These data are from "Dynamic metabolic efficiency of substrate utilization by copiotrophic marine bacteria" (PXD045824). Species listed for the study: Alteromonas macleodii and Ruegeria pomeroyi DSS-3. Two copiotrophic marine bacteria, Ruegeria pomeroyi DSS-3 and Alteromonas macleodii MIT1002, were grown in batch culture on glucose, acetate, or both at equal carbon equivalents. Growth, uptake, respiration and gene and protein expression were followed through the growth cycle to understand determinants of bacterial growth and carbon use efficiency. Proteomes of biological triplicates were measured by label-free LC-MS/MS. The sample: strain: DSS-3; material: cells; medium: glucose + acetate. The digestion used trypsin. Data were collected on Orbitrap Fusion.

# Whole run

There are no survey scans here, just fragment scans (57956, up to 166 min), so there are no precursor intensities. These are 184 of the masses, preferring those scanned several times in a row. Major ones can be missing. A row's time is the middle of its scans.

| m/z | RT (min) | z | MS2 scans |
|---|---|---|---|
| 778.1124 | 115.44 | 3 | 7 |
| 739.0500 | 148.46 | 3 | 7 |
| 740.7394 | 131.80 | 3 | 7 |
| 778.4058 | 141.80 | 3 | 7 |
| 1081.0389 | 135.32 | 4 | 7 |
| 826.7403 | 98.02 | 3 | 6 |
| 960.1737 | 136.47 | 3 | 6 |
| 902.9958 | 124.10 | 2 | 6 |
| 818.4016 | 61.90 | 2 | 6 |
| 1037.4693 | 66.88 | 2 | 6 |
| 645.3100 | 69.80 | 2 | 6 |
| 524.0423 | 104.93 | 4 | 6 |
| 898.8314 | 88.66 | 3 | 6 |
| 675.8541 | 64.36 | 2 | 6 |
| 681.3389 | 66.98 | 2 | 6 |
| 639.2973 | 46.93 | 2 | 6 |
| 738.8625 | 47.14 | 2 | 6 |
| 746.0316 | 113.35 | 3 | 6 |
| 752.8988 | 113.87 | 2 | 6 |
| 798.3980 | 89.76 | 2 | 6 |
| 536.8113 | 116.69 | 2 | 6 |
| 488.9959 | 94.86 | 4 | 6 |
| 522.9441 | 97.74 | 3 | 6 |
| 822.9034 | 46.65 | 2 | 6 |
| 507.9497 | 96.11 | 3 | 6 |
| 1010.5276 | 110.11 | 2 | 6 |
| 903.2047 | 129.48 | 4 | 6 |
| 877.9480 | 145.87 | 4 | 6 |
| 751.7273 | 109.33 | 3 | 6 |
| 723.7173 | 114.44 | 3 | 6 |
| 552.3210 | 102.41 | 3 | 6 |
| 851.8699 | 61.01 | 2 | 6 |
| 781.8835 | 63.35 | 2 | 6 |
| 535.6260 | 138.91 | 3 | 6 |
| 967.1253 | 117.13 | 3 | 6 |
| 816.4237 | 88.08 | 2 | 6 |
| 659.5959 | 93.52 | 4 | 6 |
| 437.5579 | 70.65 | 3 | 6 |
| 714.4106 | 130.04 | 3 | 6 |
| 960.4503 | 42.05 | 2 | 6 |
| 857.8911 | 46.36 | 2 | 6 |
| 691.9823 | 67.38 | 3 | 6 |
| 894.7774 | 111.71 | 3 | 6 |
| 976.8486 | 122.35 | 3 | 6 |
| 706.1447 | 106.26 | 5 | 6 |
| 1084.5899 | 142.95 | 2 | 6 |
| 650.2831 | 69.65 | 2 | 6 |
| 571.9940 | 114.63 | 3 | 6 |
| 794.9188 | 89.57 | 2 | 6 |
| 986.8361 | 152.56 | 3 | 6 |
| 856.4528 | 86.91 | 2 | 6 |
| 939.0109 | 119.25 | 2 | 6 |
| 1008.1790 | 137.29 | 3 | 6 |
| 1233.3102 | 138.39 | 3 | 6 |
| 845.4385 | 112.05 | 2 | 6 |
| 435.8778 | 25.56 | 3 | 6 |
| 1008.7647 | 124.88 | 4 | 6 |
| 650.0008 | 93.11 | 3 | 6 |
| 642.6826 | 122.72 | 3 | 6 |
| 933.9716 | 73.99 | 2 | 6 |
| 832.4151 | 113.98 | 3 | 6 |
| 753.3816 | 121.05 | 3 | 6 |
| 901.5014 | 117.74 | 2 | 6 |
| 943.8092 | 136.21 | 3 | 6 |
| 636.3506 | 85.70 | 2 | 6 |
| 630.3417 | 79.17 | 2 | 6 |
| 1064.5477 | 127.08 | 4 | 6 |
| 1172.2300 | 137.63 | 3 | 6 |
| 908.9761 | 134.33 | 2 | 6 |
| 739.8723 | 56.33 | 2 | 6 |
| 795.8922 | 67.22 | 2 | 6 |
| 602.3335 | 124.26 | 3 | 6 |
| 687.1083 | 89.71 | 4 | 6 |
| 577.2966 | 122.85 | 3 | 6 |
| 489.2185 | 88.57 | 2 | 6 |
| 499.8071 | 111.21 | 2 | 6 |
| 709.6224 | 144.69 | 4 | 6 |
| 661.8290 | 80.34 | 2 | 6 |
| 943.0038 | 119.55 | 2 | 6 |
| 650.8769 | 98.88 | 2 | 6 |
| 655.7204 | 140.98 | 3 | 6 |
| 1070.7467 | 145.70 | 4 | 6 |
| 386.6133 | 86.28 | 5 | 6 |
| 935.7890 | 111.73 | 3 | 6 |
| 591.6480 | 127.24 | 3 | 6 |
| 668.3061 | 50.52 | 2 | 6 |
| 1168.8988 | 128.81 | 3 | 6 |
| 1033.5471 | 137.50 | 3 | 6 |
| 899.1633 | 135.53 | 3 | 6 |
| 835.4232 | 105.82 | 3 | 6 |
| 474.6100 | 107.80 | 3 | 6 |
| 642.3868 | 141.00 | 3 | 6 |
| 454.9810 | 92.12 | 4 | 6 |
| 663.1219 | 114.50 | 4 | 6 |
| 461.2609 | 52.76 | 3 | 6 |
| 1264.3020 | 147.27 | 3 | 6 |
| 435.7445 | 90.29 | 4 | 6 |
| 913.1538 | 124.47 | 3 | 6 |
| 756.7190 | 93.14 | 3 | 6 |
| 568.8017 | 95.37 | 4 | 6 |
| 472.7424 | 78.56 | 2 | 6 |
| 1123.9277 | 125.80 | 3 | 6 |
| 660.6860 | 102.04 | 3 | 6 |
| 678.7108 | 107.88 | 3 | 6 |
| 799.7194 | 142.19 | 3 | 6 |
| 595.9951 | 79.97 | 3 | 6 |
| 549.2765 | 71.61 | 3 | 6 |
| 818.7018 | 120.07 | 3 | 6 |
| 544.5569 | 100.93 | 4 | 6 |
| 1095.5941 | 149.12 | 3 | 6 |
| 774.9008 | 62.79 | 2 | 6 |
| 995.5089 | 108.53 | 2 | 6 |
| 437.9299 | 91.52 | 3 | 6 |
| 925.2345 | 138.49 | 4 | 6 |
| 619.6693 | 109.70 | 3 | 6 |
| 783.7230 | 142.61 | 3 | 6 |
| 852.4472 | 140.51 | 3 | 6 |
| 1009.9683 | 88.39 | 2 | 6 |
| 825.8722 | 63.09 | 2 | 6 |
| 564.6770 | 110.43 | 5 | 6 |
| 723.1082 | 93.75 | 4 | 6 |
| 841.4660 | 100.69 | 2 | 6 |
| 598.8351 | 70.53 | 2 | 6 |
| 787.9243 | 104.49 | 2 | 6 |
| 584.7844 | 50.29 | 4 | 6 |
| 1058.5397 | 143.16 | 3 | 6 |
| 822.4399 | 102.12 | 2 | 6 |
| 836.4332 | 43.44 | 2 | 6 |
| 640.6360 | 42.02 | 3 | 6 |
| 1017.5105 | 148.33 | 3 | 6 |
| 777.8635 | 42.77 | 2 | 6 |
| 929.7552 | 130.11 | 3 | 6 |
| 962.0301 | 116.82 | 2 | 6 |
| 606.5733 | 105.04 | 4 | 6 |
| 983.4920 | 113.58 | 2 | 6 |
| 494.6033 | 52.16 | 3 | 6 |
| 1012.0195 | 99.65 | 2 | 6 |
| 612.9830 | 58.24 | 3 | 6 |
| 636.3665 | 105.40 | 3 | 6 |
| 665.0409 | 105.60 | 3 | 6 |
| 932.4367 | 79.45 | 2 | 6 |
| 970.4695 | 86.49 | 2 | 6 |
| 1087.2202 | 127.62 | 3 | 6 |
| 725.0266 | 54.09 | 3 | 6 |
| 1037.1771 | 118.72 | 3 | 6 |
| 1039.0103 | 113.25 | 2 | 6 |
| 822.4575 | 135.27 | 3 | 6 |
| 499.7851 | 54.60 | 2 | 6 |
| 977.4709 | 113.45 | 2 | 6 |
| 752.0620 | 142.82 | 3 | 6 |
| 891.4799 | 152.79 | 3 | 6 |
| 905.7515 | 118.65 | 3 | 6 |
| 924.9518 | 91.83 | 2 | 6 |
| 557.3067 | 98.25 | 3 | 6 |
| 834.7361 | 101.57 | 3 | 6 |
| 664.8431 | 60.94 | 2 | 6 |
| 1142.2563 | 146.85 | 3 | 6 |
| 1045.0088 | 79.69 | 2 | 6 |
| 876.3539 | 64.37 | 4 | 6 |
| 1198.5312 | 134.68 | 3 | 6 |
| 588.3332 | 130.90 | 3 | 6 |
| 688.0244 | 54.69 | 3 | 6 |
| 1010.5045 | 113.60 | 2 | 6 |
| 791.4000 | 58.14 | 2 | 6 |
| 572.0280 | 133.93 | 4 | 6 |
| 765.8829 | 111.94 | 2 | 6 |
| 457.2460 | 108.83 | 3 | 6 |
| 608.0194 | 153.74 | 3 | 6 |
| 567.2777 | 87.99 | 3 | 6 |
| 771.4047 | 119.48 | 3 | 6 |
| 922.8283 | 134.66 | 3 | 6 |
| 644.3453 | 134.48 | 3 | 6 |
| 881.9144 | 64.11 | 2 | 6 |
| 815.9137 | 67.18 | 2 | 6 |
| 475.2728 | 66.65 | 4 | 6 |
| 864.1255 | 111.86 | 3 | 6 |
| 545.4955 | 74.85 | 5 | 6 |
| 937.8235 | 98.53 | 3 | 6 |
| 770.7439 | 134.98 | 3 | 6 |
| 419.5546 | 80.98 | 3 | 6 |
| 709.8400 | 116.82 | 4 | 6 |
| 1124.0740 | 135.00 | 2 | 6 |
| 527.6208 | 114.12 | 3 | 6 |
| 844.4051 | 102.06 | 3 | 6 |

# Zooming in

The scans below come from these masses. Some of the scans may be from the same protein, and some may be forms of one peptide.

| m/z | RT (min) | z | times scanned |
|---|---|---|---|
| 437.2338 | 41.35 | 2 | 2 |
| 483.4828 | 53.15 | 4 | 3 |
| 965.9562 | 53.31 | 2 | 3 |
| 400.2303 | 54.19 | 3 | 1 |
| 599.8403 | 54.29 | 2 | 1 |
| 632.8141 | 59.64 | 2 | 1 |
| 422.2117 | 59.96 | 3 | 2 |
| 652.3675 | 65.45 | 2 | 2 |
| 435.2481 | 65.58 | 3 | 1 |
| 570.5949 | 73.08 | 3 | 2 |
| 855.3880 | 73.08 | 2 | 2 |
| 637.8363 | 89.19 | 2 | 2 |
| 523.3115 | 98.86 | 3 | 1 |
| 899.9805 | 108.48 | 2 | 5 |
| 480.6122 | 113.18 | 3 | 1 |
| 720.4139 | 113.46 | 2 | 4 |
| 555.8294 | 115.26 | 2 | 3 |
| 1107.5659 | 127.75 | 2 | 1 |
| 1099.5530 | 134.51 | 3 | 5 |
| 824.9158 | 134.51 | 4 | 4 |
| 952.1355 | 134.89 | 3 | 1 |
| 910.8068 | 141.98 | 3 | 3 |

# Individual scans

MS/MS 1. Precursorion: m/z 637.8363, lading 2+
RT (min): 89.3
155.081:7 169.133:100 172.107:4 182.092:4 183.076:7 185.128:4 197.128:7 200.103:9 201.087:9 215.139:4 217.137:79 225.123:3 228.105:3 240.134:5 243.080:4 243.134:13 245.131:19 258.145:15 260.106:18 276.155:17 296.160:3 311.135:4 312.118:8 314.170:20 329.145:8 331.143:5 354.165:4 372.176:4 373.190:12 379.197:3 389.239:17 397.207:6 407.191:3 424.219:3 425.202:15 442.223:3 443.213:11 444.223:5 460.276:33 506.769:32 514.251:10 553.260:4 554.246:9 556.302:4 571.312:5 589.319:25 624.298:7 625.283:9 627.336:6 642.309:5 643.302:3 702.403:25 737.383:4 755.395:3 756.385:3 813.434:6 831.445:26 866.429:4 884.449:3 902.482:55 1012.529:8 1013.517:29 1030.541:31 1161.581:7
Assignment: LMQAELEALEK
How sure: confident, 99%
From: Phosphoglycerate kinase (pgk, Q5LR94)
Assignments: 217.137 [a2]; 902.482 [y8]; 460.276 [y4]; 506.769 [y9-H2O++]; 1030.541 [y9]; 1013.517 [y9-NH3]; 831.445 [y7]; 702.403 [y6]; 589.319 [y5]; 314.170 [internal AEL]; 245.131 [b2]; 260.106 [internal MQ]; 389.239 [y3]; 276.155 [y2]; 258.145 [y2-H2O]; 243.134 [internal EL]; 373.190 [b3]; 443.213 [internal AELE]; 200.103 [internal QA]; 201.087 [internal AE]; 1012.529 [y9-H2O]; 329.145 [internal QAE]; 183.076 [internal AE-H2O]; 1161.581 [y10]; 813.434 [y7-H2O]; 571.312 [y5-H2O]; 444.223 [b4]; 331.143 [internal MQA]; 172.107 [internal QA-CO]; 311.135 [internal QAE-H2O]; 354.165 [internal ELE-H2O]; 215.139 [internal EL-CO]; 185.128 [internal AL]; 372.176 [internal ELE]; 225.123 [internal EL-H2O]; 296.160 [internal AEL-H2O]

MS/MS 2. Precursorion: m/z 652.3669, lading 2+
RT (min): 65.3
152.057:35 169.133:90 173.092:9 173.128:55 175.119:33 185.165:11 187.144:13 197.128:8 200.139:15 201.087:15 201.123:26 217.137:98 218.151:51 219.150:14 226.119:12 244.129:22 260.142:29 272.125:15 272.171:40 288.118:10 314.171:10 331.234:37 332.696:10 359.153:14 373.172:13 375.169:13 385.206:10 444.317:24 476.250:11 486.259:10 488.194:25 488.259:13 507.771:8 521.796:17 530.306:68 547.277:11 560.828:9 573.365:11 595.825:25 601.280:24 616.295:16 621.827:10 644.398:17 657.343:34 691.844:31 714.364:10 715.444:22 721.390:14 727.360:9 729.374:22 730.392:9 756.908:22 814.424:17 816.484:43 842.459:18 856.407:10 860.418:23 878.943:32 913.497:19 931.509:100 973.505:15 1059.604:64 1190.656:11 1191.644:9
Assignment: IMKDTAAEILAK
How sure: confident, 99%
From: Phosphoglycerate kinase (pgk, Q5LR94)
Assignments: 931.509 [y9]; 217.137 [a2]; 530.306 [y10++]; 1059.604 [y10]; 218.151 [y2]; 816.484 [y8]; 331.234 [y3]; 260.142 [internal MK]; 201.123 [y2-NH3]; 595.825 [y11++]; 444.317 [y4]; 860.418 [b8]; 715.444 [y7]; 244.129 [internal KD]; 913.497 [y9-H2O]; 644.398 [y6]; 521.796 [y10-NH3++]; 200.139 [y2-H2O]; 272.125 [internal AAE]; 973.505 [b9]; 201.087 [internal AE]; 359.153 [internal DTAA]; 488.259 [b4]; 375.169 [internal MKD]; 373.172 [internal TAAE]; 1190.656 [y11]; 573.365 [y5]; 314.171 [internal AEI]; 385.206 [internal AAEI]; 288.118 [internal DTA]; 173.092 [internal TA]

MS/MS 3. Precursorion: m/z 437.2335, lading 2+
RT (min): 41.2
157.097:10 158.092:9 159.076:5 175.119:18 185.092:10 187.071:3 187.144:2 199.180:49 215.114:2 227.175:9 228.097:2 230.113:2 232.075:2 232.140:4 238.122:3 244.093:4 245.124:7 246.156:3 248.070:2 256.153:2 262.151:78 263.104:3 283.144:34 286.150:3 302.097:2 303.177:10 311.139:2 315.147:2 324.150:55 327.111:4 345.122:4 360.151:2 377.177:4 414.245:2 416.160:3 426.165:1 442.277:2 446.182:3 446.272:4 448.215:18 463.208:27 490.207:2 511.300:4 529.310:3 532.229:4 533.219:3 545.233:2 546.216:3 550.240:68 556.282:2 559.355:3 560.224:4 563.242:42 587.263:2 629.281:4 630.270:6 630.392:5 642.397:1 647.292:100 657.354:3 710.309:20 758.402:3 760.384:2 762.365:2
Assignment: LLPSC[+57.0215]AGR
How sure: confident, 99%
From: Phosphoglycerate kinase (pgk, Q5LR94)
Assignments: 647.292 [y6]; 550.240 [y5]; 324.150 [y6++]; 199.180 [a2]; 463.208 [y4]; 175.119 [y1]; 157.097 [internal PS-CO]; 185.092 [internal PS]; 303.177 [y3]; 158.092 [y1-NH3]; 227.175 [b2]; 630.270 [y6-NH3]; 629.281 [y6-H2O]; 327.111 [internal PSC[+57.0215]-H2O]; 232.140 [y2]; 345.122 [internal PSC[+57.0215]]; 532.229 [y5-H2O]; 446.182 [y4-NH3]; 416.160 [internal PSC[+57.0215]A]; 286.150 [y3-NH3]; 248.070 [internal SC[+57.0215]]; 315.147 [y6-H2O++]; 232.075 [internal C[+57.0215]A]; 215.114 [y2-NH3]
Likely also present: YFDADSR (2+), giving 262.151 [y2]; 311.139 [b2]; 377.177 [y3]; 426.165 [b3]; 448.215 [y4]; 563.242 [y5]; 710.309 [y6]

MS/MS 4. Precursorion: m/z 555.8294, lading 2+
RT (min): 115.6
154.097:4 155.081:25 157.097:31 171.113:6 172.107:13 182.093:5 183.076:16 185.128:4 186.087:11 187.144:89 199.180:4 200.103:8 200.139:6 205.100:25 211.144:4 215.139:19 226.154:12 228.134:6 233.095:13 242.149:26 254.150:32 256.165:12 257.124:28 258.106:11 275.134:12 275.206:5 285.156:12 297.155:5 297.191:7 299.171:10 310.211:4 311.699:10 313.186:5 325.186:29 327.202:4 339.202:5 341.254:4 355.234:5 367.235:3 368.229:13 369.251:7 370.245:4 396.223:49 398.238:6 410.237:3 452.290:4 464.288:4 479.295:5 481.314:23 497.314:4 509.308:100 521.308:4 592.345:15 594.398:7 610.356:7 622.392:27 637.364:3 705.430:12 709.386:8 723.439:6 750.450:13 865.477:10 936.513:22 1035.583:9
Assignment: TLPGVAALIQAG
How sure: fairly confident, 90%
From: Phosphoglycerate kinase (pgk, Q5LR94)
Assignments: 187.144 [a2]; 257.124 [y3-H2O]; 215.139 [b2]; 592.345 [b7-H2O]; 275.134 [y3]; 705.430 [b8-H2O]; 258.106 [y3-NH3]; 610.356 [b7]; 723.439 [b8]; 521.308 [b6-H2O]
Likely also present: TMVANLVAGVTEGFKK (3+), giving 233.095 [b2]; 275.206 [y2]; 479.295 [y4]; 709.386 [y6]; 865.477 [y8]; 936.513 [y9]; 1035.583 [y10]

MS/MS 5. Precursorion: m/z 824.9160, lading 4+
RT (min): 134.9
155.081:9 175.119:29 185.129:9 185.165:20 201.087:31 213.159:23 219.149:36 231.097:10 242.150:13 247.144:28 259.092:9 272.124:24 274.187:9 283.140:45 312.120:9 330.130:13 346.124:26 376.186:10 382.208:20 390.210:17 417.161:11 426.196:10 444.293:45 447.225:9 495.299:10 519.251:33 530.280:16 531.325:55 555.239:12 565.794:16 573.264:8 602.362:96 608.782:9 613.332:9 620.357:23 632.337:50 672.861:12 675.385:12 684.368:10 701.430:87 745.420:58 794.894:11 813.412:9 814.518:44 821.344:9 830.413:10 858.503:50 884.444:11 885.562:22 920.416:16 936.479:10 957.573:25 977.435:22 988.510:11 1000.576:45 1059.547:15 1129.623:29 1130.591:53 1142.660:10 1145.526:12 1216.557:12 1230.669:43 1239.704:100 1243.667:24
Assignment: VLFADDC[+57.0215]VGPAAEEAAEALQPGQVLLLENTR
How sure: confident, 99%
From: Phosphoglycerate kinase (pgk, Q5LR94)
Assignments: 1239.704 [y11]; 745.420 [y6]; 632.337 [y5]; 858.503 [y7]; 283.140 [internal QPG]; 519.251 [y4]; 175.119 [y1]; 957.573 [y8]; 272.124 [internal AAE]; 213.159 [b2]; 620.357 [y11++]; 977.435 [b9]; 382.208 [internal PGQV]; 185.165 [a2]; 390.210 [y3]; 920.416 [b8]; 330.130 [internal AEE]; 1145.526 [b11]; 1216.557 [b12]; 675.385 [y12-H2O++]; 1142.660 [y10]; 312.120 [internal AEE-H2O]; 821.344 [b7]
Likely also present: FVEAGKLDGAAAITEDALVASGLVR (3+), giving 247.144 [b2]; 274.187 [y2]; 376.186 [b3]; 444.293 [y4]; 447.225 [b4]; 531.325 [y5]; 602.362 [y6]; 701.430 [y7]; 814.518 [y8]; 988.510 [b10]; 1000.576 [y10]; 1059.547 [b11]; 1129.623 [y11]; 1230.669 [y12]; 1243.667 [b13]

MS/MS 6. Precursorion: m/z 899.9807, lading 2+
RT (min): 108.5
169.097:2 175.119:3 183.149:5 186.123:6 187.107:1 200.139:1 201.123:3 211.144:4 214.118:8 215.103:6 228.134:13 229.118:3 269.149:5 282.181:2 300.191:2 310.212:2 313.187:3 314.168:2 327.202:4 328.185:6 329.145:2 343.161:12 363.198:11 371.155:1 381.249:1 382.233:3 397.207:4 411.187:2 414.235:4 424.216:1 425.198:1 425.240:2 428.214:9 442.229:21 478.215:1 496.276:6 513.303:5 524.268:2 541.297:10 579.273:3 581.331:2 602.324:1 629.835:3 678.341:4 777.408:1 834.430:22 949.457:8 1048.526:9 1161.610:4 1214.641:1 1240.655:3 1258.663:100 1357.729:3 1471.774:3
Assignment: VDINVPIVDGVVTDSTR
How sure: confident, 99%
From: Phosphoglycerate kinase (pgk, Q5LR94)
Assignments: 1258.663 [y12]; 834.430 [y8]; 442.229 [b4]; 228.134 [internal IN]; 343.161 [internal DIN]; 363.198 [y3]; 541.297 [b5]; 1048.526 [y10]; 214.118 [internal NV]; 949.457 [y9]; 186.123 [internal NV-CO]; 215.103 [b2]; 328.185 [b3]; 513.303 [a5]; 183.149 [internal PI-CO]; 211.144 [internal PI]; 414.235 [a4]; 327.202 [internal INV]; 678.341 [y6]; 1161.610 [y11]; 1357.729 [y13]; 201.123 [internal VT]; 1471.774 [y14]; 629.835 [y12++]; 579.273 [y5]; 1240.655 [y12-H2O]; 229.118 [internal DI]; 175.119 [y1]; 310.212 [internal VPI]; 425.240 [internal PIVD]; 524.268 [b5-NH3]; 581.331 [internal PIVDGV]; 300.191 [a3]; 187.107 [a2]; 425.198 [b4-NH3]; 200.139 [internal IN-CO]; 424.216 [b4-H2O]; 777.408 [y7]

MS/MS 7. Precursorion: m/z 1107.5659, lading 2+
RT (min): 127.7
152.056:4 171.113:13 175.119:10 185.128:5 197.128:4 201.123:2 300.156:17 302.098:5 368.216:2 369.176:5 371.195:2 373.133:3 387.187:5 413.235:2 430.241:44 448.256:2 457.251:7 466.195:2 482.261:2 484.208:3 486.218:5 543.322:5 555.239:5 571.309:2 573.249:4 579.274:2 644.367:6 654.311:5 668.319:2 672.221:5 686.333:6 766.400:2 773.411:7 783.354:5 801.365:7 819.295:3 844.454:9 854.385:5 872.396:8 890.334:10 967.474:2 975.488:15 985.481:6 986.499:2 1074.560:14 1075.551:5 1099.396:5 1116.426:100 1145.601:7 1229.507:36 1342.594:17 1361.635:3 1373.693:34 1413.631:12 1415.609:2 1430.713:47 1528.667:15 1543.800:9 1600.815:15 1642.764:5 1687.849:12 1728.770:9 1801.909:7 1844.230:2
Assignment: GIELNSGLGPMAVMAETLPGTR
How sure: confident, 99%
From: Glycerol-3-phosphate dehydrogenase [NAD(P)+] (gpsA, Q5LLR6)
Assignments: 1430.713 [y14]; 430.241 [y4]; 1373.693 [y13]; 300.156 [b3]; 1600.815 [y16]; 975.488 [y9]; 1074.560 [y10]; 171.113 [b2]; 1687.849 [y17]; 175.119 [y1]; 844.454 [y8]; 1543.800 [y15]; 773.411 [y7]; 1801.909 [y18]; 1145.601 [y11]; 644.367 [y6]; 654.311 [b7-NH3]; 543.322 [y5]; 766.400 [b8-H2O]; 413.235 [b4]

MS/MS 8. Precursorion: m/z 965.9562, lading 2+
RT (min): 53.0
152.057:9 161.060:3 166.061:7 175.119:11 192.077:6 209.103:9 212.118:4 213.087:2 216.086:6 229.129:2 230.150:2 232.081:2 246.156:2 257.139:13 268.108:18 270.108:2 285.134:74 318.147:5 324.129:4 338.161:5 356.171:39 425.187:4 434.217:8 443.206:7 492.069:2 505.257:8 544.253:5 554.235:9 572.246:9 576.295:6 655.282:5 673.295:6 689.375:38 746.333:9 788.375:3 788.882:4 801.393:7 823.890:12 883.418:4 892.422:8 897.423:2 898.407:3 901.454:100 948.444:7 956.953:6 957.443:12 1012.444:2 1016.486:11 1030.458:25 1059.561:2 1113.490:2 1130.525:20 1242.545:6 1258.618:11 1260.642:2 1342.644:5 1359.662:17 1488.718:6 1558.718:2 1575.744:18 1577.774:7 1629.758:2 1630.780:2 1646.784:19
Assignment: FHASETKNDPDLAAGMAR
How sure: confident, 99%
From: Phosphoglycerate kinase (pgk, Q5LR94)
Assignments: 901.454 [y9]; 285.134 [b2]; 356.171 [b3]; 689.375 [y7]; 1030.458 [b9]; 1130.525 [y11]; 1646.784 [y16]; 1575.744 [y15]; 1359.662 [y13]; 257.139 [a2]; 823.890 [y16++]; 957.443 [parent-NH3++]; 175.119 [y1]; 1016.486 [y10]; 1258.618 [y12]; 209.103 [internal HA]; 572.246 [b5]; 554.235 [b5-H2O]; 505.257 [y5]; 892.422 [y17++]; 434.217 [y4]; 443.206 [b4]; 801.393 [b7]; 1488.718 [y14]; 576.295 [y6]; 673.295 [b6]; 1242.545 [b11]; 956.953 [parent-H2O++]; 655.282 [b6-H2O]; 544.253 [a5]; 1342.644 [y13-NH3]; 338.161 [b3-H2O]; 883.418 [y17-H2O++]; 788.882 [y15++ M+1]; 788.375 [y15++]; 898.407 [b8-NH3]; 230.150 [internal TK]; 1012.444 [b9-H2O]; 897.423 [b8-H2O]; 213.087 [internal DP]; 246.156 [y2]; 1558.718 [y15-NH3]; 1113.490 [y11-NH3]; 1629.758 [y16-NH3]; 229.129 [y2-NH3]

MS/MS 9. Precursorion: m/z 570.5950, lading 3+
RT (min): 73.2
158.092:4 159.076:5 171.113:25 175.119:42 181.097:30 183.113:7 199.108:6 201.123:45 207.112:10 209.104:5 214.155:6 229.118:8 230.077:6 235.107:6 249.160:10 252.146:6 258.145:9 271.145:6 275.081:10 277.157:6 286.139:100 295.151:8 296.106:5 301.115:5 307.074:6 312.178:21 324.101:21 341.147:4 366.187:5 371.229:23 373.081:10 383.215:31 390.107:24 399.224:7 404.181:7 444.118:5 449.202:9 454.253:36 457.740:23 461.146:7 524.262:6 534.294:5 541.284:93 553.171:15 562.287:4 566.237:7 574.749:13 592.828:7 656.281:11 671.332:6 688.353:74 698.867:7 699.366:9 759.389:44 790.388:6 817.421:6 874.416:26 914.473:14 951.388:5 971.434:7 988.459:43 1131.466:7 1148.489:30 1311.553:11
Assignment: LGDIYC[+57.0215]NDAFSAAHR
How sure: confident, 99%
From: Phosphoglycerate kinase (pgk, Q5LR94)
Assignments: 286.139 [b3]; 541.284 [y5]; 688.353 [y6]; 201.123 [internal DI-CO]; 759.389 [y7]; 988.459 [y9]; 175.119 [y1]; 454.253 [y4]; 383.215 [y3]; 1148.489 [y10]; 874.416 [y8]; 171.113 [b2]; 390.107 [internal C[+57.0215]ND]; 371.229 [a4]; 312.178 [y2]; 324.101 [internal YC[+57.0215]]; 553.171 [internal YC[+57.0215]ND]; 574.749 [y10++]; 1311.553 [y11]; 656.281 [y11++]; 249.160 [internal IY-CO]; 275.081 [internal C[+57.0215]N]; 207.112 [internal FS-CO]; 449.202 [internal GDIY]; 258.145 [a3]; 229.118 [internal DI]; 295.151 [y2-NH3]; 971.434 [y9-NH3]; 1131.466 [y10-NH3]; 399.224 [b4]; 461.146 [internal C[+57.0215]NDA]; 566.237 [y10-NH3++]; 235.107 [internal FS]; 230.077 [internal ND]; 277.157 [internal IY]; 524.262 [y5-NH3]; 671.332 [y6-NH3]; 271.145 [y5++]; 951.388 [b8]; 296.106 [internal YC[+57.0215]-CO]; 301.115 [internal NDA]; 209.104 [internal AH]; 534.294 [a5]; 366.187 [y3-NH3]; 159.076 [internal SA]; 158.092 [y1-NH3]; 562.287 [b5]

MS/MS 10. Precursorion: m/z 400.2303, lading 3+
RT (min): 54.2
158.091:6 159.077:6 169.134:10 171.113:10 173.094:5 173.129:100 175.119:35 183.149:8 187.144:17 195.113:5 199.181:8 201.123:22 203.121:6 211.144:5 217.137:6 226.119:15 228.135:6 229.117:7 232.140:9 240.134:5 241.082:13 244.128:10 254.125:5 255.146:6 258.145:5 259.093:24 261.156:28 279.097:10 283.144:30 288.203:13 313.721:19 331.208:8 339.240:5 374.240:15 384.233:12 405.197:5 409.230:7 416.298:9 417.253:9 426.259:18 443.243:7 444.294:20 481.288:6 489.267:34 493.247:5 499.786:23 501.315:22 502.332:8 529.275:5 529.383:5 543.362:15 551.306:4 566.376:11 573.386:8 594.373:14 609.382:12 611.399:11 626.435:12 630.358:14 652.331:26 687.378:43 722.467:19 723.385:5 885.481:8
Assignment: SLLNRPLKEE
How sure: fairly confident, 90%
From: Glycerol-3-phosphate dehydrogenase [NAD(P)+] (gpsA, Q5LLR6)
Assignments: 173.129 [a2]; 259.093 [y2-H2O]; 499.786 [y8++]; 201.123 [b2]; 384.233 [internal LNR]; 885.481 [y7]; 443.243 [y7++]; 481.288 [internal LNRP]; 339.240 [internal PLK]; 405.197 [y3]
Likely also present: LGEGLVGR (2+), giving 171.113 [b2]; 175.119 [y1]; 232.140 [y2]; 331.208 [y3]; 444.294 [y4]; 501.315 [y5]; 630.358 [y6]; 687.378 [y7]

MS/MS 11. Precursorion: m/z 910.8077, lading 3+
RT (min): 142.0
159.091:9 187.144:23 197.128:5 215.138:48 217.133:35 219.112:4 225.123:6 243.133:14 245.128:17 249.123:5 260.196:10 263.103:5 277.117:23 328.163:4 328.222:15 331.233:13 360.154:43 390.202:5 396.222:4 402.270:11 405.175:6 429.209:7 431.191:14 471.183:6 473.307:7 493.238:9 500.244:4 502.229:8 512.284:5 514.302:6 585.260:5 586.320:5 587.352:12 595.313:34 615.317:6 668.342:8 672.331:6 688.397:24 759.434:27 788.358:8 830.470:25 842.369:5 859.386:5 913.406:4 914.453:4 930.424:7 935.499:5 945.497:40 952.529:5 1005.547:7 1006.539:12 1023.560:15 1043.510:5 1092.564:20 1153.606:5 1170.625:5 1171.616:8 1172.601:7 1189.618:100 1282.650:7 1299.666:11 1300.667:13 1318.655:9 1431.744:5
Assignment: TLIWNGPLGAFELEPFDAATNAAALK
How sure: confident, 99%
From: Phosphoglycerate kinase (pgk, Q5LR94)
Assignments: 1189.618 [y12]; 215.138 [b2]; 360.154 [internal PFD]; 945.497 [y10]; 217.133 [internal PF-CO]; 595.313 [y12++]; 759.434 [y8]; 830.470 [y9]; 688.397 [y7]; 277.117 [internal FE]; 187.144 [a2]; 1092.564 [y11]; 245.128 [internal PF]; 1023.560 [b10]; 328.222 [b3]; 431.191 [internal PFDA]; 243.133 [internal EL]; 331.233 [y3]; 1300.667 [b12 M+1]; 587.352 [y6]; 1006.539 [b10-NH3]; 402.270 [y4]; 1299.666 [b12]; 260.196 [y2]; 159.091 [imm. W]; 1318.655 [y13]; 502.229 [internal PFDAA]; 1171.616 [y12-H2O]; 668.342 [b6-NH3]; 473.307 [y5]; 1282.650 [b12-NH3]; 1172.601 [y12-NH3]; 1005.547 [b10-H2O]; 615.317 [internal PLGAFE]; 514.302 [b4]; 405.175 [internal GAFE]; 225.123 [internal EL-H2O]; 197.128 [b2-H2O]; 1170.625 [b11]; 1431.744 [y14]; 1153.606 [b11-NH3]; 935.499 [b9-NH3]; 390.202 [internal FEL]; 249.123 [internal FE-CO]; 952.529 [b9]; 263.103 [internal FD]; 219.112 [internal AF]; 328.163 [internal NAAA]

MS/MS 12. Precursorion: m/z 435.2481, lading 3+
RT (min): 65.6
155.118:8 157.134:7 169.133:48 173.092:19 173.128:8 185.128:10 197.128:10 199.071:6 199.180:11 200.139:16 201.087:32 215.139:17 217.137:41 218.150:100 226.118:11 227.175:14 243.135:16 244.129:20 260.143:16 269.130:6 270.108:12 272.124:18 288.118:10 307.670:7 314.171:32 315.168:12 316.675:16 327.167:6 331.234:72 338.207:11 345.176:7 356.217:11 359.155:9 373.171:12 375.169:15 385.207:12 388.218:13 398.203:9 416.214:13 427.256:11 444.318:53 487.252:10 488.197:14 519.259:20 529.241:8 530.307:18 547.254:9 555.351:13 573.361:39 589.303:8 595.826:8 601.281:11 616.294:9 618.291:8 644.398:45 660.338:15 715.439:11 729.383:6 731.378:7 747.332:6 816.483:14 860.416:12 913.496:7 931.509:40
The same neutral mass as scan 2, at another charge and at about the same time. Recurring here: that scan's y4, y5, y6, y7, y8, y9, y10++ and y11++.
Assignment: IMKDTAAEILAK
How sure: confident, 99%
From: Phosphoglycerate kinase (pgk, Q5LR94)
Assignments: 218.150 [y2]; 331.234 [y3]; 444.318 [y4]; 644.398 [y6]; 217.137 [a2]; 931.509 [y9]; 573.361 [y5]; 314.171 [internal AEI]; 201.087 [internal AE]; 244.129 [internal KD]; 173.092 [internal TA]; 530.307 [y10++]; 272.124 [internal AAE]; 215.139 [internal EI-CO]; 260.143 [internal MK]; 243.135 [internal EI]; 200.139 [y2-H2O]; 375.169 [internal MKD]; 660.338 [b6]; 816.483 [y8]; 227.175 [internal IL]; 416.214 [internal KDTA]; 555.351 [y5-H2O]; 385.207 [internal AAEI]; 860.416 [b8]; 270.108 [internal DTA-H2O]; 373.171 [internal TAAE]; 715.439 [y7]; 338.207 [internal EIL-H2O]; 427.256 [internal AEIL]; 356.217 [internal EIL]; 199.180 [internal IL-CO]; 288.118 [internal DTA]; 487.252 [b9++]; 185.128 [internal LA]; 359.155 [internal DTAA]; 595.826 [y11++]; 589.303 [b5]; 731.378 [b7]; 157.134 [internal LA-CO]; 913.496 [y9-H2O]; 345.176 [internal KDT]; 327.167 [internal KDT-H2O]

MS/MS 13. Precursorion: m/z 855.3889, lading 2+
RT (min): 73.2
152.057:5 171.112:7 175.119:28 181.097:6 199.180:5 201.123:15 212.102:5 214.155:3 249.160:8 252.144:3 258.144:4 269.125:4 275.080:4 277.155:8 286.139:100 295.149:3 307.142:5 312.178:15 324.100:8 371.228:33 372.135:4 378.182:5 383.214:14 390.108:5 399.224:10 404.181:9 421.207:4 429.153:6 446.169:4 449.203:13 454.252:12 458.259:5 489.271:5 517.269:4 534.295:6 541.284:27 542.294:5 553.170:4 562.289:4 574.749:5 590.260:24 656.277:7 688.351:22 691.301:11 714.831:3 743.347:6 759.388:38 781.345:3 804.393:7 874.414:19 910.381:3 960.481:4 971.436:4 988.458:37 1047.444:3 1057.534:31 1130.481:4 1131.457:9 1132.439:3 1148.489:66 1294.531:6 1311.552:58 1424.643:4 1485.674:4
The same neutral mass as scan 9, in a different charge state and at about the same time. Shared peaks include that scan's y6, y7, y8, y9, y10, y10++, y11 and y11++.
Assignment: LGDIYC[+57.0215]NDAFSAAHR
How sure: confident, 99%
From: Phosphoglycerate kinase (pgk, Q5LR94)
Assignments: 286.139 [b3]; 1148.489 [y10]; 1311.552 [y11]; 759.388 [y7]; 988.458 [y9]; 371.228 [a4]; 175.119 [y1]; 541.284 [y5]; 688.351 [y6]; 874.414 [y8]; 312.178 [y2]; 383.214 [y3]; 449.203 [internal GDIY]; 454.252 [y4]; 399.224 [b4]; 1131.457 [y10-NH3]; 277.155 [internal IY]; 249.160 [internal IY-CO]; 324.100 [internal YC[+57.0215]]; 171.112 [b2]; 656.277 [y11++]; 1294.531 [y11-NH3]; 534.295 [a5]; 574.749 [y10++]; 390.108 [internal C[+57.0215]ND]; 258.144 [a3]; 562.289 [b5]; 275.080 [internal C[+57.0215]N]; 1424.643 [y12]; 971.436 [y9-NH3]; 1130.481 [y10-H2O]; 553.170 [internal YC[+57.0215]ND]; 295.149 [y2-NH3]

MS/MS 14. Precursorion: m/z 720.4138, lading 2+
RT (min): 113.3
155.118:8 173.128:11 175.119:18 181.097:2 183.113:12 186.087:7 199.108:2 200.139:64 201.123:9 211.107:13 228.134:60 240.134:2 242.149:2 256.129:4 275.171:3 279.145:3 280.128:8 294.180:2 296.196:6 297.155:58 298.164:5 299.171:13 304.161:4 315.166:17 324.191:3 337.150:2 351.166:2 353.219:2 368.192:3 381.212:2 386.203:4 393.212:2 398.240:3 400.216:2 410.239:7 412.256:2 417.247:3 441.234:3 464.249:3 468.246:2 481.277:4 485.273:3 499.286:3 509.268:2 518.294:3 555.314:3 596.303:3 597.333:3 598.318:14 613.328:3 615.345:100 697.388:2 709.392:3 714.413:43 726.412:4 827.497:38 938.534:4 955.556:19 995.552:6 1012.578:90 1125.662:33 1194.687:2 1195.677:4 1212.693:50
Assignment: NLSLGQLVPTLER
How sure: confident, 99%
From: Phosphoglycerate kinase (pgk, Q5LR94)
Assignments: 615.345 [y5]; 1012.578 [y9]; 200.139 [a2]; 228.134 [b2]; 297.155 [b3-H2O]; 1212.693 [y11]; 714.413 [y6]; 827.497 [y7]; 1125.662 [y10]; 955.556 [y8]; 175.119 [y1]; 315.166 [b3]; 598.318 [y5-NH3]; 299.171 [internal LGQ]; 211.107 [b2-NH3]; 183.113 [internal LS-H2O]; 173.128 [internal LS-CO]; 201.123 [internal LS]; 186.087 [internal GQ]; 410.239 [b4-H2O]; 995.552 [y9-NH3]; 386.203 [internal SLGQ]; 304.161 [y2]; 938.534 [y8-NH3]; 726.412 [b7]; 1195.677 [y11-NH3]; 441.234 [internal PTLE]; 613.328 [b6]; 597.333 [y5-H2O]; 417.247 [y3]; 485.273 [b5]; 518.294 [y4]; 709.392 [b7-NH3]; 398.240 [internal GQLV]; 596.303 [b6-NH3]; 412.256 [internal LGQL]; 697.388 [y6-NH3]; 468.246 [b5-NH3]; 1194.687 [y11-H2O]; 199.108 [internal PT]; 181.097 [internal PT-H2O]; 400.216 [y3-NH3]; 242.149 [internal QL]

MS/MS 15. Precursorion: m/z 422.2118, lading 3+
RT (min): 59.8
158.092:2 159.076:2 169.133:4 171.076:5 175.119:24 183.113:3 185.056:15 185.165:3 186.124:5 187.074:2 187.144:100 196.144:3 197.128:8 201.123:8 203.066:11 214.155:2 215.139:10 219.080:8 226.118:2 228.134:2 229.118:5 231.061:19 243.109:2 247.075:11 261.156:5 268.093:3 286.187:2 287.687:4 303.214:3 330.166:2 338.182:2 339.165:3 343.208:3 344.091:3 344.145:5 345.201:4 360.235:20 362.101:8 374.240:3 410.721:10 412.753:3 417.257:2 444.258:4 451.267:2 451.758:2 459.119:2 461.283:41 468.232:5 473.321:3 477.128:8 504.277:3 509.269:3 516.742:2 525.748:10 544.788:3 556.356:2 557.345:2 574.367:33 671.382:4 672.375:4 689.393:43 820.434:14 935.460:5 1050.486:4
Assignment: TLDDMDLTGKR
How sure: confident, 99%
From: Phosphoglycerate kinase (pgk, Q5LR94)
Assignments: 187.144 [a2]; 689.393 [y6]; 461.283 [y4]; 574.367 [y5]; 175.119 [y1]; 360.235 [y3]; 231.061 [internal DD]; 820.434 [y7]; 247.075 [internal DM]; 203.066 [internal DD-CO]; 410.721 [y7++]; 525.748 [y9++]; 215.139 [b2]; 219.080 [internal DM-CO]; 201.123 [internal LD-CO]; 477.128 [internal DDMD]; 197.128 [b2-H2O]; 362.101 [internal DDM]; 186.124 [internal GK]; 344.145 [internal LDD]; 229.118 [internal LD]; 468.232 [y8++]; 935.460 [y8]; 671.382 [y6-H2O]; 287.687 [y5++]; 1050.486 [y9]; 345.201 [y6++]; 444.258 [y4-NH3]; 343.208 [y3-NH3]; 303.214 [y2]; 159.076 [internal TG]; 557.345 [y5-NH3]; 158.092 [y1-NH3]; 556.356 [y5-H2O]; 516.742 [y9-H2O++]; 330.166 [b3]; 286.187 [y2-NH3]

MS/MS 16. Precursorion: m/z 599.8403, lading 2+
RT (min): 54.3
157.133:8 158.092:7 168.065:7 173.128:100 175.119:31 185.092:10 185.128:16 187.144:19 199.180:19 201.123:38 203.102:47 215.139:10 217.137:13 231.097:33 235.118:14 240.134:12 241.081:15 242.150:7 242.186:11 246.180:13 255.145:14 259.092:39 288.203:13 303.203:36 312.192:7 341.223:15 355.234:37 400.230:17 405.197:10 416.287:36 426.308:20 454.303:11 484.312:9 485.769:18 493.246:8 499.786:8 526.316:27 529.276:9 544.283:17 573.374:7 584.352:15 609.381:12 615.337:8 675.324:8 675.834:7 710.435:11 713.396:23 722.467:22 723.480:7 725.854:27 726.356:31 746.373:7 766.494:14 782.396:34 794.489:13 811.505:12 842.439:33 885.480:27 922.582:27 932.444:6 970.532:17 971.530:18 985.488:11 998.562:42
The same neutral mass as scan 10, at another charge and at about the same time. Recurring here: that scan's b2, y3, y7 and y8++.
Assignment: SLLNRPLKEE
How sure: confident, 99%
From: Glycerol-3-phosphate dehydrogenase [NAD(P)+] (gpsA, Q5LLR6)
Assignments: 173.128 [a2]; 998.562 [y8]; 259.092 [y2-H2O]; 201.123 [b2]; 885.480 [y7]; 922.582 [b8]; 526.316 [b9++]; 584.352 [b5]; 766.494 [a7]; 794.489 [b7]; 405.197 [y3]; 499.786 [y8++]; 615.337 [y5]
Likely also present: ILKEIAEGAPR (2+), giving 175.119 [y1]; 400.230 [y4]; 484.312 [b4]; 529.276 [y5]; 713.396 [y7]; 842.439 [y8]; 970.532 [y9]

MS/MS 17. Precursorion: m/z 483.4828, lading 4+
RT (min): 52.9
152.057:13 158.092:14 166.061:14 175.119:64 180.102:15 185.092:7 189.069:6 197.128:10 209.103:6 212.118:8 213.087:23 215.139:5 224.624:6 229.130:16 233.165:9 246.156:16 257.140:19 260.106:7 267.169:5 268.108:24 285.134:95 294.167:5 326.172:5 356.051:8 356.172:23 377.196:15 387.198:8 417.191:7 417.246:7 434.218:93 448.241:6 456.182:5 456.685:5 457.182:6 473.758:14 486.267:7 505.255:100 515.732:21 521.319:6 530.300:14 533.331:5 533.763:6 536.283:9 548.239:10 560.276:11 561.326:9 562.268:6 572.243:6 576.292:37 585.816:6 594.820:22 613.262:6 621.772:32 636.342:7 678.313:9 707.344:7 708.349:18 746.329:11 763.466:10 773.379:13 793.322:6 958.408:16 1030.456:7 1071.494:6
Same neutral mass as scan 8, at another charge and at about the same time. Recurring here: that scan's b3, b5, b9, y1, y2, y4, y5 and y6.
Assignment: FHASETKNDPDLAAGMAR
How sure: confident, 99%
From: Phosphoglycerate kinase (pgk, Q5LR94)
Assignments: 505.255 [y5]; 285.134 [b2]; 434.218 [y4]; 175.119 [y1]; 576.292 [y6]; 621.772 [b11++]; 213.087 [internal DP]; 356.172 [b3]; 515.732 [b9++]; 257.140 [a2]; 246.156 [y2]; 229.130 [y2-NH3]; 377.196 [y3]; 158.092 [y1-NH3]; 678.313 [b12++]; 260.106 [internal AGM]; 417.191 [y4-NH3]; 1030.456 [b9]; 185.092 [internal DP-CO]; 572.243 [b5]; 209.103 [internal HA]; 189.069 [internal GM]; 613.262 [b11-NH3++]; 326.172 [internal PDL]

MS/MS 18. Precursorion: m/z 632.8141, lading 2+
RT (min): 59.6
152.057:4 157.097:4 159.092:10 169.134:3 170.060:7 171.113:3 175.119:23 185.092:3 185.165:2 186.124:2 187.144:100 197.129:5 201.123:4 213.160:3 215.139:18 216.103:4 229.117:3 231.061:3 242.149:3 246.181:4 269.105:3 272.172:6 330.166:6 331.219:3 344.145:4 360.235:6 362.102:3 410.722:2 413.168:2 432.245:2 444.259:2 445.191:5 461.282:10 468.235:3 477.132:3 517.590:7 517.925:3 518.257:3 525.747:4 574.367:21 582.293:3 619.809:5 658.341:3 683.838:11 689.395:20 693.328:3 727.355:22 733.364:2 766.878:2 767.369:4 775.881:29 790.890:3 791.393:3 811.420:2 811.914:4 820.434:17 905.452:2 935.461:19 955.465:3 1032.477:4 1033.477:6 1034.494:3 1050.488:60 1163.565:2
The same neutral mass as scan 15, at another charge and at about the same time. Shared peaks include that scan's y5, y6, y7, y7++, y8, y8++, y9 and y9++.
Assignment: TLDDMDLTGKR
How sure: confident, 99%
From: Phosphoglycerate kinase (pgk, Q5LR94)
Assignments: 187.144 [a2]; 1050.488 [y9]; 175.119 [y1]; 574.367 [y5]; 689.395 [y6]; 935.461 [y8]; 215.139 [b2]; 820.434 [y7]; 461.282 [y4]; 360.235 [y3]; 330.166 [b3]; 197.129 [b2-H2O]; 445.191 [b4]; 1032.477 [y9-H2O]; 525.747 [y9++]; 201.123 [internal LD-CO]; 344.145 [internal LDD]; 231.061 [internal DD]; 582.293 [y10++]; 477.132 [internal DDMD]; 468.235 [y8++]; 229.117 [internal LD]; 362.102 [internal DDM]; 1163.565 [y10]; 410.722 [y7++]; 444.259 [y4-NH3]; 186.124 [internal GK]

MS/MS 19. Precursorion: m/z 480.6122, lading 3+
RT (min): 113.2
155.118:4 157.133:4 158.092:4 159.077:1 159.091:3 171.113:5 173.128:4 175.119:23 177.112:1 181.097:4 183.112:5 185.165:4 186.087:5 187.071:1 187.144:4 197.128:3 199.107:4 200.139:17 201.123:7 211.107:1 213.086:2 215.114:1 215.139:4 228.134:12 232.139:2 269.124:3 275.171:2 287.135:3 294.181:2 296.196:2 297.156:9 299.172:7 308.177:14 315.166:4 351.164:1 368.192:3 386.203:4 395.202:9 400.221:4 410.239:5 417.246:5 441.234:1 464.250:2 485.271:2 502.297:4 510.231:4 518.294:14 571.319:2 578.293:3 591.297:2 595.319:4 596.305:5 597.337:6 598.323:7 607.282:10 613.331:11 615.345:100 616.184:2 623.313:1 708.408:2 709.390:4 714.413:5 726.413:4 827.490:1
The same neutral mass as scan 14, in a different charge state and at about the same time. The peaks in common include that scan's b6, b7, y1, y3, y4, y5, y6 and y7.
Assignment: NLSLGQLVPTLER
How sure: confident, 99%
From: Phosphoglycerate kinase (pgk, Q5LR94)
Assignments: 615.345 [y5]; 175.119 [y1]; 200.139 [a2]; 308.177 [y5++]; 518.294 [y4]; 228.134 [b2]; 613.331 [b6]; 297.156 [b3-H2O]; 598.323 [y5-NH3]; 299.172 [y5-H2O++]; 201.123 [internal LS]; 597.337 [y5-H2O]; 417.246 [y3]; 171.113 [internal LG]; 410.239 [b4-H2O]; 714.413 [y6]; 186.087 [internal GQ]; 596.305 [b6-NH3]; 183.112 [internal LS-H2O]; 595.319 [b6-H2O]; 187.144 [internal TL-CO]; 158.092 [y1-NH3]; 215.139 [internal TL]; 199.107 [internal PT]; 726.413 [b7]; 315.166 [b3]; 173.128 [internal LS-CO]; 386.203 [internal SLGQ]; 709.390 [b7-NH3]; 400.221 [y3-NH3]; 181.097 [internal PT-H2O]; 287.135 [y2-NH3]; 197.128 [internal VP]; 708.408 [b7-H2O]; 485.271 [b5]; 211.107 [b2-NH3]; 827.490 [y7]; 441.234 [internal PTLE]

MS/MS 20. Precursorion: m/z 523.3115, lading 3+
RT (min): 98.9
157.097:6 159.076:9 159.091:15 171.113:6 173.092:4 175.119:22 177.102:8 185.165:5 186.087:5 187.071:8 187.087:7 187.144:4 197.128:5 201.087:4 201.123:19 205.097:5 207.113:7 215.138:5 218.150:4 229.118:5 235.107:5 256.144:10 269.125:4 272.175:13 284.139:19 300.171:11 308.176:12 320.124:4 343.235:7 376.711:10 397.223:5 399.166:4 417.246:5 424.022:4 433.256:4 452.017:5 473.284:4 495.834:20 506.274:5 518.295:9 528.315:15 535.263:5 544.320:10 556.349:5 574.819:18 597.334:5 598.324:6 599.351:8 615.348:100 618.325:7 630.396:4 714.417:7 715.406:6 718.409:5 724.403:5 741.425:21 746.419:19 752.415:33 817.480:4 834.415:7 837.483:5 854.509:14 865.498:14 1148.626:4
Against scan 19, this peptide measures about 128.10 Da heavier. Recurring here: that scan's y1, y3, y4, y5, y5++ and y6. Moved by the same mass: scan 19's b6 to 741.425 (b7 here), b7 to 854.509 (b8 here).
Assignment: KNLSLGQLVPTLER
How sure: confident, 99%
From: Phosphoglycerate kinase (pgk, Q5LR94)
Assignments: 615.348 [y5]; 175.119 [y1]; 741.425 [b7]; 854.509 [b8]; 308.176 [y5++]; 518.295 [y4]; 714.417 [y6]; 598.324 [y5-NH3]; 556.349 [b5]; 417.246 [y3]; 724.403 [b7-NH3]; 597.334 [y5-H2O]; 837.483 [b8-NH3]
Likely also present: VGFDPWLHAAGQIR (3+), giving 157.097 [b2]; 473.284 [y4]; 544.320 [y5]; 752.415 [y7]; 865.498 [y8]; 1148.626 [y10]

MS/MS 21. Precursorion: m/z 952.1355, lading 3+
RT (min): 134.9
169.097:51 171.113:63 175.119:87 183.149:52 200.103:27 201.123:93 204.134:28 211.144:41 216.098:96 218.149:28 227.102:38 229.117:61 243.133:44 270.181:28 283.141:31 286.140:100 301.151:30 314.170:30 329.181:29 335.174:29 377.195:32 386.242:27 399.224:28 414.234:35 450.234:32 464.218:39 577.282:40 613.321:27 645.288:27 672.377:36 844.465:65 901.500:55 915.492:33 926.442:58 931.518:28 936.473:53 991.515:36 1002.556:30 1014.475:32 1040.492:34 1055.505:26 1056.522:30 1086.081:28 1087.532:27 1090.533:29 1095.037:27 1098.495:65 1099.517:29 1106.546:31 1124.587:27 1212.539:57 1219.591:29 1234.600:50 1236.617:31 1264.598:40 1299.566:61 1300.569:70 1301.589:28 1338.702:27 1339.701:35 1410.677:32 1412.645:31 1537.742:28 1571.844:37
Assignment: DLGIDMPISTTVAQLSNGDYSVAEAMR
How sure: fairly confident, 90%
From: Glycerol-3-phosphate dehydrogenase [NAD(P)+] (gpsA, Q5LLR6)
Assignments: 286.140 [b3]; 201.123 [a2]; 175.119 [y1]; 1300.569 [y12 M+1]; 1098.495 [y10]; 229.117 [b2]; 1299.566 [y12]; 926.442 [y8]; 1212.539 [y11]; 577.282 [y5]; 377.195 [y3]; 1412.645 [y13]; 329.181 [internal QLS]; 1219.591 [y23-H2O++]; 399.224 [b4]; 645.288 [b6]

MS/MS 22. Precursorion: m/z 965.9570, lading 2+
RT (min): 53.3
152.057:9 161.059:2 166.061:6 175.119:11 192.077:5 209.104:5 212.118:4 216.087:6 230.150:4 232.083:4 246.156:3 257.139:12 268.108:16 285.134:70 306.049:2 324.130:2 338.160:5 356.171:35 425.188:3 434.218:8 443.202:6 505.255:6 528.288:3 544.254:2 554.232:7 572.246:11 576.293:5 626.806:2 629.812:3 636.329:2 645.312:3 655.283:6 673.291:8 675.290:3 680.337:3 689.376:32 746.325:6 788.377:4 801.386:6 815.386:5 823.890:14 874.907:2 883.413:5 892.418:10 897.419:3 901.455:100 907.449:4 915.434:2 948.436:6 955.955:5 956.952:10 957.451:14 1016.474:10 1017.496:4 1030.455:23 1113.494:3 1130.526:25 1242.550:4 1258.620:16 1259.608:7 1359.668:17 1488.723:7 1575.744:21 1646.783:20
Same precursor as scan 8 and at about the same time. The peaks in common include that scan's y12, y13, y14, y15, y15++, y16, y16++ and y17++.
Assignment: FHASETKNDPDLAAGMAR
How sure: confident, 99%
From: Phosphoglycerate kinase (pgk, Q5LR94)
Assignments: 901.455 [y9]; 285.134 [b2]; 356.171 [b3]; 689.376 [y7]; 1130.526 [y11]; 1030.455 [b9]; 1575.744 [y15]; 1646.783 [y16]; 1359.668 [y13]; 1258.620 [y12]; 957.451 [parent-NH3++]; 823.890 [y16++]; 257.139 [a2]; 572.246 [b5]; 175.119 [y1]; 956.952 [parent-H2O++]; 892.418 [y17++]; 1016.474 [y10]; 434.218 [y4]; 673.291 [b6]; 1488.723 [y14]; 554.232 [b5-H2O]; 655.283 [b6-H2O]; 801.386 [b7]; 443.202 [b4]; 505.255 [y5]; 209.104 [internal HA]; 576.293 [y6]; 815.386 [y16-NH3++]; 883.413 [y17-H2O++]; 338.160 [b3-H2O]; 788.377 [y15++]; 230.150 [internal TK]; 246.156 [y2]; 425.188 [b4-H2O]; 1113.494 [y11-NH3]; 680.337 [y13++]; 897.419 [b8-H2O]; 629.812 [y12++]; 544.254 [a5]; 915.434 [b8]

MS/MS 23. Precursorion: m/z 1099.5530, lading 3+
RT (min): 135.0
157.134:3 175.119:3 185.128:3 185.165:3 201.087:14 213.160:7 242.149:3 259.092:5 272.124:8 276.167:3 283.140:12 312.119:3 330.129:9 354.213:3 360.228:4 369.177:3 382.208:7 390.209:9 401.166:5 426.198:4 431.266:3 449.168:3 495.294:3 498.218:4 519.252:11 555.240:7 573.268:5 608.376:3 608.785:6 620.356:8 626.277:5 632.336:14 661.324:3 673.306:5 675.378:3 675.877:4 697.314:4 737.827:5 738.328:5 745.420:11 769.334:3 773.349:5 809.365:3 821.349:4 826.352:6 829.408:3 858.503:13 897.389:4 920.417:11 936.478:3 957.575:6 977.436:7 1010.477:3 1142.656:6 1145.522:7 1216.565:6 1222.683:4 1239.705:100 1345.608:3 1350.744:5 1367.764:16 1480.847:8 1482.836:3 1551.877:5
Same neutral mass as scan 5, in a different charge state and at about the same time. The peaks in common include that scan's y4, y5, y6, y7, y8, y10, y11 and y11++.
Assignment: VLFADDC[+57.0215]VGPAAEEAAEALQPGQVLLLENTR
How sure: confident, 99%
From: Phosphoglycerate kinase (pgk, Q5LR94)
Assignments: 1239.705 [y11]; 1367.764 [y12]; 632.336 [y5]; 201.087 [internal AE]; 858.503 [y7]; 283.140 [internal QPG]; 920.417 [b8]; 519.252 [y4]; 745.420 [y6]; 330.129 [internal AEE]; 390.209 [y3]; 272.124 [internal AAE]; 1480.847 [y13]; 620.356 [y11++]; 213.160 [b2]; 382.208 [internal PGQV]; 977.436 [b9]; 1145.522 [b11]; 1216.565 [b12]; 957.575 [y8]; 1142.656 [y10]; 401.166 [internal AAEE]; 1350.744 [y12-NH3]; 1551.877 [y14]; 259.092 [internal EE]; 821.349 [b7]; 360.228 [b3]; 675.877 [y12-NH3++]; 1222.683 [y11-NH3]; 498.218 [internal PAAEE]; 495.294 [internal PGQVL]; 312.119 [internal AEE-H2O]; 369.177 [internal PAAE]; 242.149 [internal LQ]; 1345.608 [b13]; 175.119 [y1]; 449.168 [internal FADD]; 675.378 [y12-H2O++]; 661.324 [b6]; 608.376 [internal PGQVLL]; 185.165 [a2]; 276.167 [y2]; 185.128 [internal AL]; 431.266 [b4]; 157.134 [internal AL-CO]

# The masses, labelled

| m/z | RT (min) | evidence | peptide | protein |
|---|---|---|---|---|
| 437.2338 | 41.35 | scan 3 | LLPSC[+57.0215]AGR | pgk |
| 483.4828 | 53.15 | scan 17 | FHASETKNDPDLAAGMAR | pgk |
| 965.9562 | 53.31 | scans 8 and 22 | FHASETKNDPDLAAGMAR | pgk |
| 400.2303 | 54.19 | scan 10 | SLLNRPLKEE | gpsA |
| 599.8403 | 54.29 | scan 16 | SLLNRPLKEE | gpsA |
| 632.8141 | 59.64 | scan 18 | TLDDMDLTGKR | pgk |
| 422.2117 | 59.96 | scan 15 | TLDDMDLTGKR | pgk |
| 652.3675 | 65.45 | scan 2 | IMKDTAAEILAK | pgk |
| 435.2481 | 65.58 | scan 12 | IMKDTAAEILAK | pgk |
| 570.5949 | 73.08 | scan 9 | LGDIYC[+57.0215]NDAFSAAHR | pgk |
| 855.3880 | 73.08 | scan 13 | LGDIYC[+57.0215]NDAFSAAHR | pgk |
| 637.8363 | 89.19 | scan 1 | LMQAELEALEK | pgk |
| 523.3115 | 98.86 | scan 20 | KNLSLGQLVPTLER | pgk |
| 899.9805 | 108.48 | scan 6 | VDINVPIVDGVVTDSTR | pgk |
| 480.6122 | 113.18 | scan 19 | NLSLGQLVPTLER | pgk |
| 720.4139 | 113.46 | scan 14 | NLSLGQLVPTLER | pgk |
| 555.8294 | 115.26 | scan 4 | TLPGVAALIQAG | pgk |
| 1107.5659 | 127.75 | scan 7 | GIELNSGLGPMAVMAETLPGTR | gpsA |
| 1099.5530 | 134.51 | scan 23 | VLFADDC[+57.0215]VGPAAEEAAEALQPGQVLLLENTR | pgk |
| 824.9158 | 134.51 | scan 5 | VLFADDC[+57.0215]VGPAAEEAAEALQPGQVLLLENTR | pgk |
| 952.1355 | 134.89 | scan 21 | DLGIDMPISTTVAQLSNGDYSVAEAMR | gpsA |
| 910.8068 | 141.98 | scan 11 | TLIWNGPLGAFELEPFDAATNAAALK | pgk |

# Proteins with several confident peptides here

- Scans 1, 2, 3, 4, 5, 6, 8, 9, 11, 12, 13, 14, 15, 17, 18, 19, 20, 22 and 23: 12 peptides of Phosphoglycerate kinase (pgk, Q5LR94). These scans cover residues 5-15, 20-36, 69-82, 88-151, 162-180, 241-252, 312-337 and 387-398 of its 398 residues.
- Scans 7, 10, 16 and 21: 3 peptides of Glycerol-3-phosphate dehydrogenase [NAD(P)+] (gpsA, Q5LLR6). These scans cover residues 103-124 and 284-320 of its 320 residues.